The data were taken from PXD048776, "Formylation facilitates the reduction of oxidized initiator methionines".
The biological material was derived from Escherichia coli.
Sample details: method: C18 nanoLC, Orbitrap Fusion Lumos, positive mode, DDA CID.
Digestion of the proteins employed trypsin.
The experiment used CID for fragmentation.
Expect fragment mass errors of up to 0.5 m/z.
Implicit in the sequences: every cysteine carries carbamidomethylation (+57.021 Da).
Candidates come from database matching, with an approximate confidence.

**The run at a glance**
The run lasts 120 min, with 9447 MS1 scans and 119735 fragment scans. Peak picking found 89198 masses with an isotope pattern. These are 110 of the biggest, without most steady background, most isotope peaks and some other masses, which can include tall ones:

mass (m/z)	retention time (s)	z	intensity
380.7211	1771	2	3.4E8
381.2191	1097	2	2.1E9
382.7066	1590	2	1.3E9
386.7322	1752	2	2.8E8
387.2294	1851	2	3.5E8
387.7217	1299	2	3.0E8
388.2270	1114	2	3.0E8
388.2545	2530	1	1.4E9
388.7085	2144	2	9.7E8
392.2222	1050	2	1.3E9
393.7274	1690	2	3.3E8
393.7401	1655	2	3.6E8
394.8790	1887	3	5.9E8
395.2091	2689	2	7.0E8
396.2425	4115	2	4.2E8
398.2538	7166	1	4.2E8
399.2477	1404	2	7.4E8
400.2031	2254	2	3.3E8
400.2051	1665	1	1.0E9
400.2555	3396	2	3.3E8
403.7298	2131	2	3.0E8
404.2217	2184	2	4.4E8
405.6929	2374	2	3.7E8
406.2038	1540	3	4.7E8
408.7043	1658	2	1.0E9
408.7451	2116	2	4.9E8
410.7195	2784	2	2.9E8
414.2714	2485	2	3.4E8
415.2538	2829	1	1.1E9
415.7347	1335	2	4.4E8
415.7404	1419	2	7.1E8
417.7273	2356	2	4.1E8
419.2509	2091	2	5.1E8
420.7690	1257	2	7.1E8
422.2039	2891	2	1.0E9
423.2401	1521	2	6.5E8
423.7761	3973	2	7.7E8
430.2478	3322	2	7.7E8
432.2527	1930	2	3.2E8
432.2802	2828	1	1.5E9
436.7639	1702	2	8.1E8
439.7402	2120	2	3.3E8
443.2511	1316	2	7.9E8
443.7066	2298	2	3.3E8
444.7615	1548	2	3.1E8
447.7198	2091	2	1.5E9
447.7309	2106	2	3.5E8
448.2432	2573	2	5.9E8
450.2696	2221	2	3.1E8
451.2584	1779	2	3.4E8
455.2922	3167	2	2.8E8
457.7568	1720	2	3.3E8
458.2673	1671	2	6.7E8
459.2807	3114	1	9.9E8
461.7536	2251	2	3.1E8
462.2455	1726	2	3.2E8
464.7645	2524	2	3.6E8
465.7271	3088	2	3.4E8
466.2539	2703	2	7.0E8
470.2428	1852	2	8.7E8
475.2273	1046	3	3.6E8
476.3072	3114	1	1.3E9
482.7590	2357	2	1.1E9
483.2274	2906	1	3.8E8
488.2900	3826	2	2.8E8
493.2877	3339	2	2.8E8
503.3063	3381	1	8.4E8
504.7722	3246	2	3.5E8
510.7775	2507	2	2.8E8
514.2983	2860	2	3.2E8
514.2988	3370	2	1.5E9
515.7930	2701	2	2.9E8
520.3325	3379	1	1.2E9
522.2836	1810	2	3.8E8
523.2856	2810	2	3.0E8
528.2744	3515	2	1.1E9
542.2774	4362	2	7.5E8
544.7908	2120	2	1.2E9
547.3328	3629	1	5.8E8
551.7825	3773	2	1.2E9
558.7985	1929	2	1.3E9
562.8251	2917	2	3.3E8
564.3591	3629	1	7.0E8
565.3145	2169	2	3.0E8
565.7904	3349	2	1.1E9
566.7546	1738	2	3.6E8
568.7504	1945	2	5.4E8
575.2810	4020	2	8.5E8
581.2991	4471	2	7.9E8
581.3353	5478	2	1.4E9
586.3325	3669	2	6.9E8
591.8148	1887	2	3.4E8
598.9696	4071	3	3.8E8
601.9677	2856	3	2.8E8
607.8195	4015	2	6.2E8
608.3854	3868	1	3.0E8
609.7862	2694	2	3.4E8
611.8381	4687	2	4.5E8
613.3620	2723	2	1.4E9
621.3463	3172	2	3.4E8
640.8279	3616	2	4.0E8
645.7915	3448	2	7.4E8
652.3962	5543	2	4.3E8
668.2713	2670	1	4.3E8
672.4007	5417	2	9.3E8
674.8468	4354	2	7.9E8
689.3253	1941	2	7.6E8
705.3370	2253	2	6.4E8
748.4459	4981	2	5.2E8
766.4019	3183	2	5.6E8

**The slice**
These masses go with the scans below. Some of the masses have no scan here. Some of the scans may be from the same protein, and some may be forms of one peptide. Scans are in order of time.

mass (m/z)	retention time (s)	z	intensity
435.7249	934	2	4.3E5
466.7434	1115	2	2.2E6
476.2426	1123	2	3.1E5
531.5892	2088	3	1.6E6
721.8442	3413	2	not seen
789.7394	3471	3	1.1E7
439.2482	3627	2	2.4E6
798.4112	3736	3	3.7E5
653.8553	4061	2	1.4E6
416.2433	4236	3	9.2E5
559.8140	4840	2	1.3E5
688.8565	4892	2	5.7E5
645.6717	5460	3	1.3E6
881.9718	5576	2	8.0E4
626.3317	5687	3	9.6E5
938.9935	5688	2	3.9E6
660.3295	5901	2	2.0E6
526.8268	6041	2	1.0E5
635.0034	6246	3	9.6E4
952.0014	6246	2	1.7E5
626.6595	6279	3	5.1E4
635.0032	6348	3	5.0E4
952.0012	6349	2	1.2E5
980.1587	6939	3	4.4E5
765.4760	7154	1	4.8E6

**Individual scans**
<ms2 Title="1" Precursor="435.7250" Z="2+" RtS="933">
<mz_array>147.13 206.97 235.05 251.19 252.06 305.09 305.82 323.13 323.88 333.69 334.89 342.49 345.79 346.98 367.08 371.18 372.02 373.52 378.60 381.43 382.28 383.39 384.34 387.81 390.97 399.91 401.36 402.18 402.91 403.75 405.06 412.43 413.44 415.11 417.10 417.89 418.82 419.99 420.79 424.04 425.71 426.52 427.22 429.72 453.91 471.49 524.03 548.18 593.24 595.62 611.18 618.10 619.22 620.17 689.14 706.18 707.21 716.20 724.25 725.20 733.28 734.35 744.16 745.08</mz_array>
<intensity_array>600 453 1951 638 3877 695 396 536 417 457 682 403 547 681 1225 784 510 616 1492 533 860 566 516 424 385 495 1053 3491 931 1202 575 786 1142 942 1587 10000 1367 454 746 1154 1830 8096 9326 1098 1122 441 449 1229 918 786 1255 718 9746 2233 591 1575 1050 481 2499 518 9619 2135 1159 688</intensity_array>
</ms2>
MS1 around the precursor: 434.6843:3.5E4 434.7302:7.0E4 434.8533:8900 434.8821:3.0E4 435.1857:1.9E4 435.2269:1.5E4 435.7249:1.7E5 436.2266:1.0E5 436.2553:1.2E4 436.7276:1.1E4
Proposed peptide: HNASNSLK (prob. 0.99)
From: 23S rRNA 5-hydroxycytidine C2501 synthase (rlhA, P76104)
Peak identities: 147.13 [y1], 235.05 [b2-NH3], 252.06 [b2], 305.09 [b3-H2O], 323.13 [b3], 367.08 [y7(2+)], 426.52 [prec-H2O(2+)], 548.18 [y5], 593.24 [b6-H2O], 611.18 [b6], 619.22 [y6], 620.17 [y6+i], 706.18 [b7-H2O], 724.25 [b7], 725.20 [b7+i], 733.28 [y7], 734.35 [y7+i]

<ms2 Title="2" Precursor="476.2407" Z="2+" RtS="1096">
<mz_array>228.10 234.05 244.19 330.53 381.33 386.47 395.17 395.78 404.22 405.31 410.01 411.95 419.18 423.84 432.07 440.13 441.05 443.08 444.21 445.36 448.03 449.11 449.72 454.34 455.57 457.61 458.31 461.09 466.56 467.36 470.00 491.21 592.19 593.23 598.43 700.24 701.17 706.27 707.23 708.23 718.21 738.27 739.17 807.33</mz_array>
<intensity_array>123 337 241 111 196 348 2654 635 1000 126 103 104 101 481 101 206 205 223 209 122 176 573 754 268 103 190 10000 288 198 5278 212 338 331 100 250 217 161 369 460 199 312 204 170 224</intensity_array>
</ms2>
Proposed peptide: GSTNTSGISK (prob. 0.99)
From: Nickel/cobalt homeostasis protein RcnB (rcnB, P64534)
Peak identities: 234.05 [y2], 395.17 [y8-H2O(2+)], 404.22 [y4], 405.31 [y4+i], 443.08 [b5-H2O], 461.09 [b5], 467.36 [prec-H2O(2+)], 491.21 [y5], 592.19 [y6], 593.23 [y6+i], 700.24 [b8-H2O], 706.27 [y7], 718.21 [b8], 807.33 [y8]

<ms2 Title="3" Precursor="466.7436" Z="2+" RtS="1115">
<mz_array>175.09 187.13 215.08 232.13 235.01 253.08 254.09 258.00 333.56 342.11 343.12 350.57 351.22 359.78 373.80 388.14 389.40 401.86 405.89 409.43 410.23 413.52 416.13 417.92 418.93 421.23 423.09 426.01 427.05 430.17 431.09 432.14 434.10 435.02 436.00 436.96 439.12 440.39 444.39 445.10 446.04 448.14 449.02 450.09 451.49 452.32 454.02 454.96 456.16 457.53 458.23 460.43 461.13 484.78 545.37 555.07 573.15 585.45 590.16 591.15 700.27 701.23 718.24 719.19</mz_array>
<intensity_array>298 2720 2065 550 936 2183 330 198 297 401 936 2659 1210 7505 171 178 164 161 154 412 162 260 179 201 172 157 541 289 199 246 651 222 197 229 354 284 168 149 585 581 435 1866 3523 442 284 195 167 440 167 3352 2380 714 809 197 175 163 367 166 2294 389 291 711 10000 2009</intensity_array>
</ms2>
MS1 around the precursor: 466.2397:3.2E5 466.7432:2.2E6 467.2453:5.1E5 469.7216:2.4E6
Proposed peptide: TLKDDQGR (prob. 0.99)
From: 23S rRNA 5-hydroxycytidine C2501 synthase (rlhA, P76104)
Peak identities: 175.09 [y1], 187.13 [a2], 215.08 [b2], 232.13 [y2], 342.11 [y3-H2O], 343.12 [b3], 350.57 [y6-H2O(2+)], 359.78 [y6(2+)], 430.17 [a4], 457.53 [prec-H2O(2+)], 590.16 [y5], 591.15 [y5+i], 700.27 [y6-H2O], 718.24 [y6], 719.19 [y6+i]

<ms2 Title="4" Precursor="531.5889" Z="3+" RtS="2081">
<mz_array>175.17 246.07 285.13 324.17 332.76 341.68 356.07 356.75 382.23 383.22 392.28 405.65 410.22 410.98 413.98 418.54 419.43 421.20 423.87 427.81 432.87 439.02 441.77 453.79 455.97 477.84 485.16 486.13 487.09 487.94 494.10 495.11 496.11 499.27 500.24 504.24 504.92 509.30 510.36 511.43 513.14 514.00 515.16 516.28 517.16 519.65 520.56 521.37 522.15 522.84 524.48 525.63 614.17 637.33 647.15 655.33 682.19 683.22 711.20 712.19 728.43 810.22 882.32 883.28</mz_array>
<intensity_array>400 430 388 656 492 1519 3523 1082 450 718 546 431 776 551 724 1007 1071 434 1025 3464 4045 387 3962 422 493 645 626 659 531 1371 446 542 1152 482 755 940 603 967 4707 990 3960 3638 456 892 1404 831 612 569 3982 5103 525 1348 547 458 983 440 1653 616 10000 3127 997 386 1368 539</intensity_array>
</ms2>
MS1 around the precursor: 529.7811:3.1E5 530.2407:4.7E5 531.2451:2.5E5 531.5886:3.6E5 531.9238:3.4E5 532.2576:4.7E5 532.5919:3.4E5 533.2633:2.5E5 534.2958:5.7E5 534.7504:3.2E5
Proposed peptide: HFKPGDTVPEM(ox)YR (prob. 0.99)
From: Nickel/cobalt homeostasis protein RcnB (rcnB, P64534)
Peak identities: 175.17 [y1], 285.13 [b2], 341.68 [b6(2+)], 356.07 [y5(2+)], 392.28 [b7(2+)], 405.65 [y6(2+)], 419.43 [b11(3+)], 432.87 [b8-H2O(2+)], 441.77 [b8(2+)], 485.16 [y3], 510.36 [b4], 511.43 [b4+i], 525.63 [prec-H2O(3+)], 614.17 [y4], 682.19 [b6], 683.22 [b6+i], 711.20 [y5], 712.19 [y5+i], 728.43 [y12(2+)], 810.22 [y6], 882.32 [b8], 883.28 [b8+i]

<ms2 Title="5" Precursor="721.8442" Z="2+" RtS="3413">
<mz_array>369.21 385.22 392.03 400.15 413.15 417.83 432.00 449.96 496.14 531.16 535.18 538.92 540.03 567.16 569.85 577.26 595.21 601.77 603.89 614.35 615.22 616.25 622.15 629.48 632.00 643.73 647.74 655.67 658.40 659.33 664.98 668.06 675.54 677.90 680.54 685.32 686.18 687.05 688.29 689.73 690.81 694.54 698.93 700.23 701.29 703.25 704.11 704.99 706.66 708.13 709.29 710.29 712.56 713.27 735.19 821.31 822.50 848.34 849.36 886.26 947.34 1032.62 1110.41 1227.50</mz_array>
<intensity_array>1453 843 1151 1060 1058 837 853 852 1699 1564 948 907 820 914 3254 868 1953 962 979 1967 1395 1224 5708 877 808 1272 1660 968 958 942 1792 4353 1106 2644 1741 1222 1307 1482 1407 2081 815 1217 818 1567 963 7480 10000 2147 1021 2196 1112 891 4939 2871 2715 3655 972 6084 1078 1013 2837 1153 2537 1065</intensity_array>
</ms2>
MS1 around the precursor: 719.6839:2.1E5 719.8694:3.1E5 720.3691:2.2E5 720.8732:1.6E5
Proposed peptide: M(ox)GGAYVLISDTDGK (prob. 0.90)
From: Nickel/cobalt homeostasis protein RcnB (rcnB, P64534)
Peak identities: 496.14 [b5], 535.18 [y5], 567.16 [a6], 577.26 [b6-H2O], 595.21 [b6], 622.15 [y6], 708.13 [b7], 709.29 [b7+i], 712.56 [prec-H2O(2+)], 735.19 [y7], 821.31 [b8], 822.50 [b8+i], 848.34 [y8], 849.36 [y8+i], 947.34 [y9], 1110.41 [y10]

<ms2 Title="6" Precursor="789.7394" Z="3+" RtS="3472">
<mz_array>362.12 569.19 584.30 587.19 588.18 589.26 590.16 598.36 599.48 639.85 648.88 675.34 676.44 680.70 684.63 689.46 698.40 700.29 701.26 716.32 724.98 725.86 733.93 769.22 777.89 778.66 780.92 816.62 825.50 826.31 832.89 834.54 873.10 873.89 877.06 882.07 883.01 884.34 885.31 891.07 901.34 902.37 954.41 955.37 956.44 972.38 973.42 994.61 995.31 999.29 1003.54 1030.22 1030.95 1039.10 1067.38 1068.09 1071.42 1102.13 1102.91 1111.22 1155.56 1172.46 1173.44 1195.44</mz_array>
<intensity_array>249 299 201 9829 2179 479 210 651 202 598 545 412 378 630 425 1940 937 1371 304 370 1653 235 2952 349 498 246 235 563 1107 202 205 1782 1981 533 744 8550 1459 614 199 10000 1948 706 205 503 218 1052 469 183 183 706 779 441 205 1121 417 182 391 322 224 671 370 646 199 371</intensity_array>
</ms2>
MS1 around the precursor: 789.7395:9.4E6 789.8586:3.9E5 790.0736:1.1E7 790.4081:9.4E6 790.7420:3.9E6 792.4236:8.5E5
Proposed peptide: SQTVHFQGNPVTVANSIPQAGSK (prob. 0.99)
From: Thiol peroxidase (tpx, P0A864)
Peak identities: 362.12 [y4], 569.19 [y6-H2O], 587.19 [y6], 588.18 [y6+i], 598.36 [b11(2+)], 648.88 [b12(2+)], 689.46 [b13-H2O(2+)], 698.40 [b13(2+)], 700.29 [y7], 701.26 [y7+i], 724.98 [b14-H2O(2+)], 733.93 [b14(2+)], 825.50 [b16-H2O(2+) or y17-H2O(2+)], 834.54 [y17(2+) or b16(2+)], 882.07 [b17-H2O(2+)], 884.34 [y9-NH3], 885.31 [b8], 891.07 [b17(2+)], 901.34 [y9], 902.37 [y9+i], 954.41 [y10-H2O], 955.37 [y10-NH3], 956.44 [y10-NH3+i], 972.38 [y10], 973.42 [y10+i], 999.29 [b9], 1003.54 [b19(2+)], 1039.10 [b20(2+)], 1071.42 [y11], 1172.46 [y12], 1173.44 [y12+i], 1195.44 [b11]

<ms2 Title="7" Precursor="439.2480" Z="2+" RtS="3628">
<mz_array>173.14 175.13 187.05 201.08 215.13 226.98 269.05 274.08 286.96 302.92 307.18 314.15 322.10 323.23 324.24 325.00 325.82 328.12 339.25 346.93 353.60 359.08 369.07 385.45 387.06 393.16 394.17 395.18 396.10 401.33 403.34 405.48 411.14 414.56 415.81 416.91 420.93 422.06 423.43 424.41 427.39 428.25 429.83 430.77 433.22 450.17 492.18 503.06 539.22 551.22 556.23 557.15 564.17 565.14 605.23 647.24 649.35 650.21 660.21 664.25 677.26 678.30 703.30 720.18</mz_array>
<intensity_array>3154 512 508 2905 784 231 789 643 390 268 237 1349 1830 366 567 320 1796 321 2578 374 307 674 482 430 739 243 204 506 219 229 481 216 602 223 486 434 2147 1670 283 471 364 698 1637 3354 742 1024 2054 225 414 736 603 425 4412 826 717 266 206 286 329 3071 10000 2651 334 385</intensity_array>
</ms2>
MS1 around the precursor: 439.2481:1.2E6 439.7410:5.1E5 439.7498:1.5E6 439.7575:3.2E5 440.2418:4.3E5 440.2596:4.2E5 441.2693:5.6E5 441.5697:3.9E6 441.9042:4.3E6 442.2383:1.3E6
Proposed peptide: SLLNQFR (prob. 0.99)
From: 23S rRNA 5-hydroxycytidine C2501 synthase (rlhA, P76104)
Peak identities: 173.14 [a2], 175.13 [y1], 201.08 [b2], 314.15 [b3], 322.10 [y2], 339.25 [y5(2+)], 411.14 [b4-NH3], 428.25 [b4], 450.17 [y3], 539.22 [b5-NH3], 556.23 [b5], 564.17 [y4], 565.14 [y4+i], 677.26 [y5], 678.30 [y5+i], 703.30 [b6]

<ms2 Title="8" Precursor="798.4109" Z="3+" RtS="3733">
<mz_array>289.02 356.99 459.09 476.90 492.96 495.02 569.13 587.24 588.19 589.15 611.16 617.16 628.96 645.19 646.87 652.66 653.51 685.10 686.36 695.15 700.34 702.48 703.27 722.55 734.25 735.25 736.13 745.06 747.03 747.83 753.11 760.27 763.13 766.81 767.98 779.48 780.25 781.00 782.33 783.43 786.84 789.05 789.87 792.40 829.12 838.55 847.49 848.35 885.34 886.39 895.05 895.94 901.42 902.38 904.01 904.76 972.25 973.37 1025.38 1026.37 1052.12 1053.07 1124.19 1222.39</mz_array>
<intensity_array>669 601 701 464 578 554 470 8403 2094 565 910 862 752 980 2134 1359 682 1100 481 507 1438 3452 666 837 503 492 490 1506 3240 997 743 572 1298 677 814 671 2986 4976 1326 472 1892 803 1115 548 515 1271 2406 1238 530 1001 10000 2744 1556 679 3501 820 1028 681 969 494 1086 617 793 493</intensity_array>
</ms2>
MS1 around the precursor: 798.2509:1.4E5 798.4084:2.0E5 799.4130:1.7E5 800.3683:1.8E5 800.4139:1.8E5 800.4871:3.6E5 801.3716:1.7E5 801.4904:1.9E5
Proposed peptide: no reliable match

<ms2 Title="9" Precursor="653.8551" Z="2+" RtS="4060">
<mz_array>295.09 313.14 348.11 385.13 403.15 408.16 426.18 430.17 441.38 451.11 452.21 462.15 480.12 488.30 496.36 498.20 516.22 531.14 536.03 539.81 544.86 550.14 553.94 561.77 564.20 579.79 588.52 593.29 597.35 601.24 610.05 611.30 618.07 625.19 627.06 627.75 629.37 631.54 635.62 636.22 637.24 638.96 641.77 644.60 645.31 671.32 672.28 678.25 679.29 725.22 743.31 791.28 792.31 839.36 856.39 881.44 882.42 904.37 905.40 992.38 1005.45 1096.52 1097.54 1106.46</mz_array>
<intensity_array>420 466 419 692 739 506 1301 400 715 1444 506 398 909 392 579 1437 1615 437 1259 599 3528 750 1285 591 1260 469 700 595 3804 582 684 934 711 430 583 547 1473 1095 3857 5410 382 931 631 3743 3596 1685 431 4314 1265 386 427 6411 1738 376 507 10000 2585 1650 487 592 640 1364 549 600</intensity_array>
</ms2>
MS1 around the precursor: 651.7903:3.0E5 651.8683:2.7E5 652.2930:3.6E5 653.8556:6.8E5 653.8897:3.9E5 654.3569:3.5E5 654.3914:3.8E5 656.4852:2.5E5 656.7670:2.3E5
Proposed peptide: ISTTLLNLM(ox)ER (prob. 0.99)
From: 3-ketoacyl-CoA thiolase FadA (fadA, P21151)
Peak identities: 385.13 [b4-H2O], 403.15 [b4], 451.11 [y3], 452.21 [y3+i], 498.20 [b5-H2O], 516.22 [b5], 544.86 [y9-H2O(2+)], 553.94 [y9(2+)], 564.20 [y4], 597.35 [y10(2+)], 611.30 [b6-H2O], 629.37 [b6], 644.60 [prec-H2O(2+)], 678.25 [y5], 679.29 [y5+i], 743.31 [b7], 791.28 [y6], 792.31 [y6+i], 839.36 [b8-NH3], 856.39 [b8], 904.37 [y7], 905.40 [y7+i], 1005.45 [y8], 1106.46 [y9]

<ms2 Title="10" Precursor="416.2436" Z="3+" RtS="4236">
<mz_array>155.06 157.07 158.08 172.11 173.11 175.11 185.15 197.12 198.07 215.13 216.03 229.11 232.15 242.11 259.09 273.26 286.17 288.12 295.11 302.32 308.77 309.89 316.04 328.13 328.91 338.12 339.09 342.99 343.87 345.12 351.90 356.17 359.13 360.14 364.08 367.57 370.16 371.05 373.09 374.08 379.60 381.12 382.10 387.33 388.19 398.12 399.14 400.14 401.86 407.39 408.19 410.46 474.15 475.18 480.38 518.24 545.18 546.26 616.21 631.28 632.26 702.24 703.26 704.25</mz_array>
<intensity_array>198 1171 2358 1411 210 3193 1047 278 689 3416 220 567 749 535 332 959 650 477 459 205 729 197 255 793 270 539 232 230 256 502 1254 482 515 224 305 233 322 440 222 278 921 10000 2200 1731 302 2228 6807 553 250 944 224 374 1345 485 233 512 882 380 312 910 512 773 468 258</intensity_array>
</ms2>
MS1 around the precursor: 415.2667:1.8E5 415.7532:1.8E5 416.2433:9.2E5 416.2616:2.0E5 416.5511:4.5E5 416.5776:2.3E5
Proposed peptide: KLEFLAADALR (prob. 0.99)
From: D-cysteine desulfhydrase (dcyD, Q8XBC7)
Peak identities: 157.07 [y1-H2O], 158.08 [y1-NH3], 175.11 [y1], 242.11 [b2], 273.26 [y5(2+)], 288.12 [y2], 351.90 [b6(2+)], 359.13 [y3], 371.05 [b3], 387.33 [b7(2+)], 474.15 [y4], 475.18 [y4+i], 518.24 [b4], 545.18 [y5], 546.26 [y5+i], 616.21 [y6], 631.28 [b5], 702.24 [b6]

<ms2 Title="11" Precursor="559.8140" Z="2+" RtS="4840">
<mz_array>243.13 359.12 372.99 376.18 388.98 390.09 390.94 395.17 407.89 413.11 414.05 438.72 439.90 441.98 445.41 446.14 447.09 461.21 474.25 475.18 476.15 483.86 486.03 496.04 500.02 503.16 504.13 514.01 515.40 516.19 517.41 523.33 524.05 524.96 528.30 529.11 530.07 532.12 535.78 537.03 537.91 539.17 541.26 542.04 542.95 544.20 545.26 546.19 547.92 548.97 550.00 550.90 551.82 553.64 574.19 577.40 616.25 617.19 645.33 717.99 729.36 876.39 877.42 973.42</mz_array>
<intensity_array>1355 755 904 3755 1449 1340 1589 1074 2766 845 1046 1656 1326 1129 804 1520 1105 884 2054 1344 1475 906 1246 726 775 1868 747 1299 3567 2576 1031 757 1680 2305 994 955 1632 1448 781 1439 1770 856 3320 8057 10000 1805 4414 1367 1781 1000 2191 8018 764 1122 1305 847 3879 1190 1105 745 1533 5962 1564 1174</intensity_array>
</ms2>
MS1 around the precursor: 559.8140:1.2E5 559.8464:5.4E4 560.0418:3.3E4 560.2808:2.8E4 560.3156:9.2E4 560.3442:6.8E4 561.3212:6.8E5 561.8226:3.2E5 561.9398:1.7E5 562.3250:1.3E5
Against scan 10, this peptide measures about 128.10 Da lighter. The peaks in common include that scan's y3, y4, y5 and y6. Shifted by that mass: scan 10's b3 to 243.13 (b2 here), b4 to 390.09 (b3 here), b6 to 574.19 (b5 here).
Proposed peptide: LEFLAADALR (prob. 0.99)
From: D-cysteine desulfhydrase (dcyD, Q8XBC7)
Peak identities: 243.13 [b2], 359.12 [y3], 390.09 [b3], 438.72 [y8(2+)], 474.25 [y4], 503.16 [b4 or y9(2+)], 545.26 [y5], 546.19 [y5+i], 550.90 [prec-H2O(2+)], 574.19 [b5], 616.25 [y6], 617.19 [y6+i], 645.33 [b6], 729.36 [y7], 876.39 [y8], 877.42 [y8+i]

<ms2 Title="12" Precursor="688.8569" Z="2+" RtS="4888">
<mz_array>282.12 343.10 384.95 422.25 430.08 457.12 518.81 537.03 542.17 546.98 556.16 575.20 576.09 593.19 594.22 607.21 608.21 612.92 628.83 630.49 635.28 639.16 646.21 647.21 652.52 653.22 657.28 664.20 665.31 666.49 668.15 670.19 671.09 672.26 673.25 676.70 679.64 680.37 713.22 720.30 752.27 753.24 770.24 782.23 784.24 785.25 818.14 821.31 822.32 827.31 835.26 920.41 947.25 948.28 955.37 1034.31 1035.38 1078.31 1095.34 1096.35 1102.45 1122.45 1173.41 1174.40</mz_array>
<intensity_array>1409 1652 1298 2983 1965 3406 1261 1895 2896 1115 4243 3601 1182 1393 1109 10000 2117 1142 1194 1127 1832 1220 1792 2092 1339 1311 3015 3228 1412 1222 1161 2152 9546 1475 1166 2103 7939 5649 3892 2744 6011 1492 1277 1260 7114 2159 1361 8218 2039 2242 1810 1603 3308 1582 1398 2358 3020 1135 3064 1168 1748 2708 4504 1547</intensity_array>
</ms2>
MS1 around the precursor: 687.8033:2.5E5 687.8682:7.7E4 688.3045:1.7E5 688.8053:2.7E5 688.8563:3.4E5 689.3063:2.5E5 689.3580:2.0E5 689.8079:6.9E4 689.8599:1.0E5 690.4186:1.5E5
Proposed peptide: (+26)-DLSDVTLGQFAGK (prob. 0.85)
From: Thiol peroxidase (tpx, P0A864)
Peak identities: 422.25 [y4], 457.12 [b4], 556.16 [b5], 607.21 [y6], 608.21 [y6+i], 639.16 [b6-H2O], 657.28 [b6], 679.64 [prec-H2O(2+)], 720.30 [y7], 752.27 [b7-H2O], 753.24 [b7-H2O+i], 770.24 [b7], 821.31 [y8], 822.32 [y8+i], 827.31 [b8], 920.41 [y9], 955.37 [b9], 1035.38 [y10], 1102.45 [b10], 1122.45 [y11], 1173.41 [b11], 1174.40 [b11+i]

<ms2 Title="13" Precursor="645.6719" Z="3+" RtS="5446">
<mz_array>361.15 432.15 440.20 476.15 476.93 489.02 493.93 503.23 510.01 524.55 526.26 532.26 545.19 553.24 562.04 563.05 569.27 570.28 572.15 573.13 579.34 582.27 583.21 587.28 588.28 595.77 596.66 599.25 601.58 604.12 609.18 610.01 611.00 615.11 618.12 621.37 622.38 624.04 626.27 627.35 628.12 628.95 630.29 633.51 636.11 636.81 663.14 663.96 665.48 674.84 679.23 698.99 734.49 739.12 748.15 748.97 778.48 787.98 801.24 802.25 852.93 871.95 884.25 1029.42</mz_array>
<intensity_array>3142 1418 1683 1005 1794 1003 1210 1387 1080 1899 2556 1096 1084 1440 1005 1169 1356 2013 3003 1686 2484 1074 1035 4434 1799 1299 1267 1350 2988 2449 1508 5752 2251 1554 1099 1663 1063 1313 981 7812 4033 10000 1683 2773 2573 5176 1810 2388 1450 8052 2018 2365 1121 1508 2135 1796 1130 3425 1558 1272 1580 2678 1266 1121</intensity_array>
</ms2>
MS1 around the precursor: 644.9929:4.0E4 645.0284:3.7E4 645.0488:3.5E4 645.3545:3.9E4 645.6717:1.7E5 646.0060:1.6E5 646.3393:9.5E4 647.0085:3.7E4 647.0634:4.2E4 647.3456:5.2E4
Proposed peptide: no peptide assigned

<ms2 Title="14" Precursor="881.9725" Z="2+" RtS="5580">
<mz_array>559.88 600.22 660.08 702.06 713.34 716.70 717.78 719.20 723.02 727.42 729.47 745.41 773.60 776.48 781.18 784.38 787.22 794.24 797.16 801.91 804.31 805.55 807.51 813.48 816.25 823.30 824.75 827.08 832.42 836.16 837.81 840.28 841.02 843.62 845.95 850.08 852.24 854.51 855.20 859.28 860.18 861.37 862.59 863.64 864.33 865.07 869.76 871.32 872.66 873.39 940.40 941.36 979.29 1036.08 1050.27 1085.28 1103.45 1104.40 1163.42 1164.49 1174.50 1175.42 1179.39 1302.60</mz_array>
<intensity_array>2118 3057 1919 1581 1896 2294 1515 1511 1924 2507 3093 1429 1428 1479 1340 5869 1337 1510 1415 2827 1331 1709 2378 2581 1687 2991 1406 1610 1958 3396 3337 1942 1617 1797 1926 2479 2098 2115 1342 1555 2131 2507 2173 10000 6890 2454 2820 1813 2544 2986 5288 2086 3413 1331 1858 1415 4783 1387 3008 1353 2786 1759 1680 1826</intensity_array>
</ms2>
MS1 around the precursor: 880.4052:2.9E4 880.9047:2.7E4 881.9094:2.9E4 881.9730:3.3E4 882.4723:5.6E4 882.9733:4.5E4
Proposed peptide: AEFLQAYGVAIADGPLK (prob. 0.75)
From: Thiol peroxidase (tpx, P0A864), if the peptide is right
Peak identities: 600.22 [y6], 660.08 [b6], 713.34 [y7], 784.38 [y8], 823.30 [b7], 940.40 [y10], 941.36 [y10+i], 979.29 [b9], 1103.45 [y11], 1104.40 [y11+i], 1163.42 [b11], 1164.49 [b11+i], 1174.50 [y12], 1175.42 [y12+i], 1302.60 [y13]

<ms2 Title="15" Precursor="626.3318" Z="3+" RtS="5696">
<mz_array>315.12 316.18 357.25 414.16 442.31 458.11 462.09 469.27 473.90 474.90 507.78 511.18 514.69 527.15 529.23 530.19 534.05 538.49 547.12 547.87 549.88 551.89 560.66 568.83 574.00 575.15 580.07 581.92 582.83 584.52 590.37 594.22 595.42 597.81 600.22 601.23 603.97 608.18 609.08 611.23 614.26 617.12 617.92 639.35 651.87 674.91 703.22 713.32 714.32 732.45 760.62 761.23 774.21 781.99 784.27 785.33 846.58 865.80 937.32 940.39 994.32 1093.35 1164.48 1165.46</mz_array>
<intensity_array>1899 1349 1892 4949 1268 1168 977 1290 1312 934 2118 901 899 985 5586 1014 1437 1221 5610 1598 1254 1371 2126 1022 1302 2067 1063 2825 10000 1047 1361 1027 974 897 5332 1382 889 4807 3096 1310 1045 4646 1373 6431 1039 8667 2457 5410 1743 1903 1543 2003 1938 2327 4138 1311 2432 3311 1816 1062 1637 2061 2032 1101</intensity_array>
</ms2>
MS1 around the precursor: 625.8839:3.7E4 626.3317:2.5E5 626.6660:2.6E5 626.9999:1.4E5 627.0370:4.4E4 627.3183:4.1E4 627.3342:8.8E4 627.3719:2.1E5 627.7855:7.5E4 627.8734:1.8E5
Proposed peptide: NAEFLQAYGVAIADGPLK (prob. 0.99)
From: Thiol peroxidase (tpx, P0A864)
Peak identities: 315.12 [b3], 357.25 [y3 or y7(2+)], 414.16 [y4], 442.31 [y9(2+)], 462.09 [b4], 511.18 [y5-H2O], 529.23 [y5], 530.19 [y5+i], 547.12 [b10(2+)], 575.15 [b5], 582.83 [b11(2+)], 600.22 [y6], 601.23 [y6+i], 639.35 [b12(2+)], 651.87 [y13(2+)], 674.91 [b13(2+)], 703.22 [b6], 713.32 [y7], 714.32 [y7+i], 732.45 [b14(2+)], 761.23 [b15(2+)], 774.21 [b7], 781.99 [y15(2+)], 784.27 [y8], 785.33 [y8+i], 846.58 [y16(2+)], 865.80 [b17(2+)], 937.32 [b8], 940.39 [y10], 994.32 [b9], 1093.35 [b10], 1164.48 [b11], 1165.46 [b11+i]

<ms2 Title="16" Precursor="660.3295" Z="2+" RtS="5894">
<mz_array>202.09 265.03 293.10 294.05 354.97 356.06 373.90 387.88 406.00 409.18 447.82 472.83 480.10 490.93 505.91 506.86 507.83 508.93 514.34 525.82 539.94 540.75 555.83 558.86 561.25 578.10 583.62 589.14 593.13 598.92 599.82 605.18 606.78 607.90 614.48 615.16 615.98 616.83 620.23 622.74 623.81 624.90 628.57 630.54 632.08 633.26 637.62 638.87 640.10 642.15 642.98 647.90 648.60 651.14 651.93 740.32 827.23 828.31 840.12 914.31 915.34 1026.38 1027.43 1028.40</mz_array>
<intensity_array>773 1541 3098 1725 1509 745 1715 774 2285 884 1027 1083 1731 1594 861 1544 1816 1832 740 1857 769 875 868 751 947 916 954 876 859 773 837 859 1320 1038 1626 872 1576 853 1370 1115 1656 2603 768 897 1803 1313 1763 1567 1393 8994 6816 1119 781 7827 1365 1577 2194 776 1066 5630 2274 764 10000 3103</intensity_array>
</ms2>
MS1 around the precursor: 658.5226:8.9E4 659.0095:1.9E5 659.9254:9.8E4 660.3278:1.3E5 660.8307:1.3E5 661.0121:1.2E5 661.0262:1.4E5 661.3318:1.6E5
Proposed peptide: YELSSFIADFK (prob. 0.99)
From: Nickel/cobalt homeostasis protein RcnB (rcnB, P64534)
Peak identities: 265.03 [a2], 293.10 [b2], 294.05 [y2], 406.00 [b3], 409.18 [y3], 480.10 [y4], 514.34 [y9(2+)], 593.13 [y5], 651.14 [prec-H2O(2+)], 740.32 [y6], 827.23 [y7], 828.31 [y7+i], 914.31 [y8], 915.34 [y8+i], 1026.38 [b9], 1027.43 [y9], 1028.40 [y9+i]

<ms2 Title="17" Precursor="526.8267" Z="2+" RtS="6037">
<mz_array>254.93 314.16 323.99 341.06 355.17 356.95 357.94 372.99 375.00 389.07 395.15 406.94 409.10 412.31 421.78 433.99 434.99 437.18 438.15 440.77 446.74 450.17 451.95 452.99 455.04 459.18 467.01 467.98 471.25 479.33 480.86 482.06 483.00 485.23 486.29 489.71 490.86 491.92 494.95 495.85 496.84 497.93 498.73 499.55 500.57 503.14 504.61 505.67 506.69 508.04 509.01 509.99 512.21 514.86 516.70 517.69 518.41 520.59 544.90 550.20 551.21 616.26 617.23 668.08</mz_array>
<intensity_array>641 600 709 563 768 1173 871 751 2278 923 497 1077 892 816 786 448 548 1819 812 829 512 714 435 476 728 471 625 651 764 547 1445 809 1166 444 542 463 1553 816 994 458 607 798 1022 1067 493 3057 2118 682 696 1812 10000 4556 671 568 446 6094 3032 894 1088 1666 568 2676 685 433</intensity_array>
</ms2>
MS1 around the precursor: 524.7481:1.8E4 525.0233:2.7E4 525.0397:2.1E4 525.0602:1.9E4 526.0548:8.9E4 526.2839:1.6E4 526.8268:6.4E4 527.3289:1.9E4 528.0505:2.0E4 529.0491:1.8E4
Proposed peptide: (pyro)-QVLLLNTIR (prob. 0.99)
From: Probable cyclic di-GMP phosphodiesterase PdeA (pdeA, P23842)
Peak identities: 323.99 [b3], 389.07 [y3], 437.18 [b4], 485.23 [y4-H2O], 503.14 [y4], 517.69 [prec-H2O(2+)], 550.20 [b5], 551.21 [b5+i], 616.26 [y5], 617.23 [y5+i]

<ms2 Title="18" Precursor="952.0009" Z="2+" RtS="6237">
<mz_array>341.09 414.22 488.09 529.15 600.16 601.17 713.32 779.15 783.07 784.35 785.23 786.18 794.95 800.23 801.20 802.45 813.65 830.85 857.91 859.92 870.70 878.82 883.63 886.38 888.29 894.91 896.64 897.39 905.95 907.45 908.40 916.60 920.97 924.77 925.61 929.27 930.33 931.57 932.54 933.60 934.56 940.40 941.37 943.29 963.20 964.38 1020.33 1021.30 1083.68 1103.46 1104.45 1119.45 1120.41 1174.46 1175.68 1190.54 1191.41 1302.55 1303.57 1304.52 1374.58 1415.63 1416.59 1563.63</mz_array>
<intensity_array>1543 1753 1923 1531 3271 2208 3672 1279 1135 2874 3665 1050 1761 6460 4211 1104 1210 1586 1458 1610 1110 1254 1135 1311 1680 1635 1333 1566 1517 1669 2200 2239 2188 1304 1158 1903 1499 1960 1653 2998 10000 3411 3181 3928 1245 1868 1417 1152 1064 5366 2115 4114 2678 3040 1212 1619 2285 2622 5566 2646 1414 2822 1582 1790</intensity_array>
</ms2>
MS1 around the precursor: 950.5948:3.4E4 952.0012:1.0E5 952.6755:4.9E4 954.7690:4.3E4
Proposed peptide: unassigned

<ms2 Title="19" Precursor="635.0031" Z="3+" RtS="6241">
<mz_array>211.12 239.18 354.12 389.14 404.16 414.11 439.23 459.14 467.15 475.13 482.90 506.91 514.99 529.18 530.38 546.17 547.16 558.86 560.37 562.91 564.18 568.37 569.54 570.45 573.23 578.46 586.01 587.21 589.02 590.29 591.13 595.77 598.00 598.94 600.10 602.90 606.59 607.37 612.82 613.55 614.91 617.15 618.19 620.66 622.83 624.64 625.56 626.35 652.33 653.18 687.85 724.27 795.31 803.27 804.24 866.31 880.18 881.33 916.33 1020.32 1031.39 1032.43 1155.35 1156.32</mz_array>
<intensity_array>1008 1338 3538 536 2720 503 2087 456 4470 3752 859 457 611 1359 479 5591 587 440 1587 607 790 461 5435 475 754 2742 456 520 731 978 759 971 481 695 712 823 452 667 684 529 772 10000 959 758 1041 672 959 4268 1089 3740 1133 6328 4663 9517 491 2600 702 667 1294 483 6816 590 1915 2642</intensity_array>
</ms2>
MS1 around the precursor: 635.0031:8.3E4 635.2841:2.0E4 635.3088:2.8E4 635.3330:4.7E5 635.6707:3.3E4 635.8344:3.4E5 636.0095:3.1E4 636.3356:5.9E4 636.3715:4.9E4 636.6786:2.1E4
Proposed peptide: (+26)-NAEFLQAYGVAIADGPLK (prob. 0.25)
From: Thiol peroxidase (tpx, P0A864), if the peptide is right
Peak identities: 414.11 [y4], 529.18 [y5], 530.38 [y5+i], 560.37 [b10(2+)], 595.77 [b11(2+)], 652.33 [b12(2+) or y13(2+)], 687.85 [b13(2+)], 1020.32 [b9]

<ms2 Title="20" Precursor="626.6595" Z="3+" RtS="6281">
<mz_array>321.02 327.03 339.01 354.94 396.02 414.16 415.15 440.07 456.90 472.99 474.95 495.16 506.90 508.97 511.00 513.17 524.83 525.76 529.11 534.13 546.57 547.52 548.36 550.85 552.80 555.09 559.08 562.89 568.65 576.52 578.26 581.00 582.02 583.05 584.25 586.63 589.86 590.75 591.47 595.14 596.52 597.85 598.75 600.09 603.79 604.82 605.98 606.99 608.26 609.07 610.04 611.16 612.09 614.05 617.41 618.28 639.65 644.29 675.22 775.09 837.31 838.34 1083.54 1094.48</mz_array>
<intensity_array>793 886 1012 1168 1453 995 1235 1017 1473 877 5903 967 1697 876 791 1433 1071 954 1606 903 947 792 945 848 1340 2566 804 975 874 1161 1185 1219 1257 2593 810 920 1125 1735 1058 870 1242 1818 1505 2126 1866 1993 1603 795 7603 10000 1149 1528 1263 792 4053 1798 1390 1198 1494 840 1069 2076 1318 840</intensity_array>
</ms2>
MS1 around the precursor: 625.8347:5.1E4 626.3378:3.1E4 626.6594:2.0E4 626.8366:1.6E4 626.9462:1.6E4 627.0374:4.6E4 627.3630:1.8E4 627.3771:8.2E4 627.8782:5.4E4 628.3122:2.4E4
Proposed peptide: N(deam)AEFLQAYGVAIADGPLK (prob. 0.55)
From: Thiol peroxidase (tpx, P0A864), if the peptide is right
Peak identities: 414.16 [y4], 529.11 [y5], 1094.48 [b10]

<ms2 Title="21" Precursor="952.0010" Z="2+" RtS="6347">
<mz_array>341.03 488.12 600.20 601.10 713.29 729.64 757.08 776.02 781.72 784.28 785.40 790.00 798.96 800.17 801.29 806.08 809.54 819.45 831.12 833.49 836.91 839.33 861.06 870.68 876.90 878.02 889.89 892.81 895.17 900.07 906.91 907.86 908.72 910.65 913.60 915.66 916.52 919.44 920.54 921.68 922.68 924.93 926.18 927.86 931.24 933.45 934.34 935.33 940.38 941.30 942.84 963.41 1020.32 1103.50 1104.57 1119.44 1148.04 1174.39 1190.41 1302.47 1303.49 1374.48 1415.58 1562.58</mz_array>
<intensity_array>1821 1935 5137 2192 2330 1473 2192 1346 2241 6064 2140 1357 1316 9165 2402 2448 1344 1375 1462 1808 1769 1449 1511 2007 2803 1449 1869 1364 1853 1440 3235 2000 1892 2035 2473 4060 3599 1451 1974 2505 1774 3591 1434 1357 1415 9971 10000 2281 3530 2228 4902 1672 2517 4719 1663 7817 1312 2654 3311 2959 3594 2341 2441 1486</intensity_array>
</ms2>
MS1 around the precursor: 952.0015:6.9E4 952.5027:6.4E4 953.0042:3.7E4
Relative to scan 15, this peptide measures about 26.01 Da heavier. Recurring here: scan 15's y6, y7, y8, y10 and y15(2+). Shifted by that mass: scan 15's b3 to 341.03, b4 to 488.12, b5 to 601.10, b7 to 800.17, b8 to 963.41.
Proposed peptide: (+26)-NAEFLQAYGVAIADGPLK (prob. 0.90)
From: Thiol peroxidase (tpx, P0A864)
Peak identities: 341.03 [b3], 488.12 [b4], 600.20 [y6], 601.10 [b5], 713.29 [y7], 781.72 [y15(2+)], 784.28 [y8], 785.40 [y8+i], 800.17 [b7], 801.29 [b7+i], 940.38 [y10], 941.30 [y10+i], 942.84 [prec-H2O(2+)], 963.41 [b8], 1020.32 [b9], 1103.50 [y11], 1104.57 [y11+i], 1119.44 [b10], 1174.39 [y12], 1190.41 [b11], 1302.47 [y13], 1303.49 [b12], 1374.48 [b13], 1415.58 [y14], 1562.58 [y15]

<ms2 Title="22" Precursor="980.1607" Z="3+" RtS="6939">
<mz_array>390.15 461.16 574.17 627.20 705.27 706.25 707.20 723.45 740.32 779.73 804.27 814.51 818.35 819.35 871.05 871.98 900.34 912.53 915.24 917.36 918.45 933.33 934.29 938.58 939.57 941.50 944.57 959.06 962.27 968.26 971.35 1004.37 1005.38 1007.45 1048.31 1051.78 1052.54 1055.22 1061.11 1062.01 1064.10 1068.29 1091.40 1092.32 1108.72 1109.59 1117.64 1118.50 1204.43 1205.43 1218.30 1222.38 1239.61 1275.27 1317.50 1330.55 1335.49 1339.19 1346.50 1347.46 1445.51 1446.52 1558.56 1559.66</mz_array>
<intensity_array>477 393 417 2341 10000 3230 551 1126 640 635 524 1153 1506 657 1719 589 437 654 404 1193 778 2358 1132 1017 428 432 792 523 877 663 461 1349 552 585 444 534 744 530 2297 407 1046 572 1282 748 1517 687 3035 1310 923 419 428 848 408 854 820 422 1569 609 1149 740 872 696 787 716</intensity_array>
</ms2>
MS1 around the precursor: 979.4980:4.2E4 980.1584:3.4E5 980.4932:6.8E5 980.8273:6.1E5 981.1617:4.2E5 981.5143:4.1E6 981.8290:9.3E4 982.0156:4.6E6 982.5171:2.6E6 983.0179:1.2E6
Proposed peptide: unknown

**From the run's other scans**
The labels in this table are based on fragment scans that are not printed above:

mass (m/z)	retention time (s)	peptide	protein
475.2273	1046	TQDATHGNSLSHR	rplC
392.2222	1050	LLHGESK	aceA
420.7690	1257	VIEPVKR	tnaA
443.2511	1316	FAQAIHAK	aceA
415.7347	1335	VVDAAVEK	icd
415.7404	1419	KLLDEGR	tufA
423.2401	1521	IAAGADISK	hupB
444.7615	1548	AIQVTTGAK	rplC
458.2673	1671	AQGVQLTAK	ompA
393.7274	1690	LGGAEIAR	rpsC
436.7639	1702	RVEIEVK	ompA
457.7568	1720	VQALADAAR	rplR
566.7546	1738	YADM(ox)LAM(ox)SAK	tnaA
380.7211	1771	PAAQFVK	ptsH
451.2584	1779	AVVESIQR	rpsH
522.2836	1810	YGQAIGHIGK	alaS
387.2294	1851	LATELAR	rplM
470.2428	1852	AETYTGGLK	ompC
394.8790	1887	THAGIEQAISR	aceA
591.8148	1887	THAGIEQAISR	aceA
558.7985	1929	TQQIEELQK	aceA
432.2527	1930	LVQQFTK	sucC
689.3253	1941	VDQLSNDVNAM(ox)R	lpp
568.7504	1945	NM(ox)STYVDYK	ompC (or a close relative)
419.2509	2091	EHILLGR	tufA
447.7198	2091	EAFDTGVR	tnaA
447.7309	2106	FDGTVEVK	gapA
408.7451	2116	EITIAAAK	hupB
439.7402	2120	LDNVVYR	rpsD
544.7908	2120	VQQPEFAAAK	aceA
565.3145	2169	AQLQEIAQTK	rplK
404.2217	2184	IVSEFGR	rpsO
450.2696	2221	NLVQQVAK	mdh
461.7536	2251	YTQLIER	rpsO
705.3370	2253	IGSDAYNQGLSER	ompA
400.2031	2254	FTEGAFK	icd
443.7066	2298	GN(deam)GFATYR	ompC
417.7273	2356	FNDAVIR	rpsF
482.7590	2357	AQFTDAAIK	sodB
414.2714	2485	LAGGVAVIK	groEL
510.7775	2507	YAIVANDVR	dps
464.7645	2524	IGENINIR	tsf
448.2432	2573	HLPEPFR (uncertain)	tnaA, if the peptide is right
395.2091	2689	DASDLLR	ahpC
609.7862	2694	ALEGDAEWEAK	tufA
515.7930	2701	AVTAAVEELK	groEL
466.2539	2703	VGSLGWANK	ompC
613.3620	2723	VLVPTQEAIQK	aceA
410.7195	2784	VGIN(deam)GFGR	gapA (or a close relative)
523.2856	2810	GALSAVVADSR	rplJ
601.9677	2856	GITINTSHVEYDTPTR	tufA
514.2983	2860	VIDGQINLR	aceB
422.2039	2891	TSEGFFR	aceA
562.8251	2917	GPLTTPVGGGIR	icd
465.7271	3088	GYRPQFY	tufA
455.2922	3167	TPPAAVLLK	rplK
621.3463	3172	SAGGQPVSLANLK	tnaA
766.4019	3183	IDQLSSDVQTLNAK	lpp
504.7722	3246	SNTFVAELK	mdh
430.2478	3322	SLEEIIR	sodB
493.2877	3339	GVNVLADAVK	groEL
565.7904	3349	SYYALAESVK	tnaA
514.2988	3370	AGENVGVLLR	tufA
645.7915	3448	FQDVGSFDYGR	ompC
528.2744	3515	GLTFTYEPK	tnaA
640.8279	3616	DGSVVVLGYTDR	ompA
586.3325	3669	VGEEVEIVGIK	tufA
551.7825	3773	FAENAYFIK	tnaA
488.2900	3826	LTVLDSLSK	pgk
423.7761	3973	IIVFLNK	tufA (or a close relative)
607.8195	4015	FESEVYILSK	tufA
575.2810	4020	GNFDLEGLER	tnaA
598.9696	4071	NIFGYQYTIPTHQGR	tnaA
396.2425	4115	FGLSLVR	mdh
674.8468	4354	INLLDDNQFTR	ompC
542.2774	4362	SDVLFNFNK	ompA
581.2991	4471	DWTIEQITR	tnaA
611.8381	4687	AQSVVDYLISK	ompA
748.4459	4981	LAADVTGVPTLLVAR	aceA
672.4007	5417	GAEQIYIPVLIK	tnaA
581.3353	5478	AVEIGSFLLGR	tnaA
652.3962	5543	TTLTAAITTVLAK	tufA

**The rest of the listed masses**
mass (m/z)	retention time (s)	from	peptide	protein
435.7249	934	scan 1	HNASNSLK	rlhA
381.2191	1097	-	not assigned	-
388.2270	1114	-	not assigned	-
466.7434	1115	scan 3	TLKDDQGR	rlhA
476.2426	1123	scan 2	GSTNTSGISK	rcnB
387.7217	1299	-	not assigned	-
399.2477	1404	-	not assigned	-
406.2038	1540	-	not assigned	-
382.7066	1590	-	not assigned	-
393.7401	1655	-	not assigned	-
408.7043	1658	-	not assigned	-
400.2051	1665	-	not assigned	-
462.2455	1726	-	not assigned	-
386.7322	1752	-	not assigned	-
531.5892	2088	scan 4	HFKPGDTVPEM(ox)YR	rcnB
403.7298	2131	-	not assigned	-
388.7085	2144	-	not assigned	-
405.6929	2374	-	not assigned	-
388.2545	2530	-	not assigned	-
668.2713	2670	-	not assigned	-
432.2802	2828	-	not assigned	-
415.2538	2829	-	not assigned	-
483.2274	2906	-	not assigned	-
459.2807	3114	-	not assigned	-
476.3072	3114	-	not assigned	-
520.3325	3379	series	probably an ethoxylated polymer, one of a series with steps of C2H4O	-
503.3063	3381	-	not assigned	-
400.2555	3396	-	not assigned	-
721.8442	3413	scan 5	M(ox)GGAYVLISDTDGK	rcnB
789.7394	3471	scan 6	SQTVHFQGNPVTVANSIPQAGSK	tpx
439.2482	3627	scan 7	SLLNQFR	rlhA
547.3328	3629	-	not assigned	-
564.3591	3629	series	probably an ethoxylated polymer, one of a series with steps of C2H4O	-
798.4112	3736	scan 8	not assigned	-
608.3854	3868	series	probably an ethoxylated polymer, one of a series with steps of C2H4O	-
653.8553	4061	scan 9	ISTTLLNLM(ox)ER	fadA
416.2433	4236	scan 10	KLEFLAADALR	dcyD
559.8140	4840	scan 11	LEFLAADALR	dcyD
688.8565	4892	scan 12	(+26)-DLSDVTLGQFAGK	tpx
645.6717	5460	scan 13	not assigned	-
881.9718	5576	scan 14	AEFLQAYGVAIADGPLK (uncertain)	tpx, if the peptide is right
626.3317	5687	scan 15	NAEFLQAYGVAIADGPLK	tpx
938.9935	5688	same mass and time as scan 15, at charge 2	NAEFLQAYGVAIADGPLK	tpx
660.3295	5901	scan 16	YELSSFIADFK	rcnB
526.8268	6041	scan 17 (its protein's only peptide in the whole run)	(pyro)-QVLLLNTIR	pdeA (rests on one peptide)
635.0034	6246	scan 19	(+26)-NAEFLQAYGVAIADGPLK (only a guess)	tpx, if the peptide is right
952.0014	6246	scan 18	not assigned	-
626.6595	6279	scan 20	N(deam)AEFLQAYGVAIADGPLK (uncertain)	tpx, if the peptide is right
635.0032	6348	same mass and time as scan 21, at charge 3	(+26)-NAEFLQAYGVAIADGPLK	tpx
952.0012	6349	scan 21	(+26)-NAEFLQAYGVAIADGPLK	tpx
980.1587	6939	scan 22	not assigned	-
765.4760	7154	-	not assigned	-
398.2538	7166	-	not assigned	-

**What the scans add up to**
- Scans 1, 3 and 7: 3 peptides of 23S rRNA 5-hydroxycytidine C2501 synthase (rlhA, P76104). These scans cover residues 42-49, 201-208 and 487-493 of its 653 residues.
- Scans 2, 4, 5 and 16: 4 peptides of Nickel/cobalt homeostasis protein RcnB (rcnB, P64534). These scans cover residues 27-60 and 86-99 of its 112 residues.
- Scans 6, 12, 15 and 21: 3 peptides of Thiol peroxidase (tpx, P0A864). These scans cover residues 2-24, 34-46 and 111-128 of its 168 residues. Scans 14, 19 and 20 may belong here too.
- Scans 10 and 11: 2 peptides of D-cysteine desulfhydrase (dcyD, Q8XBC7). These scans cover residues 54-64 of its 328 residues.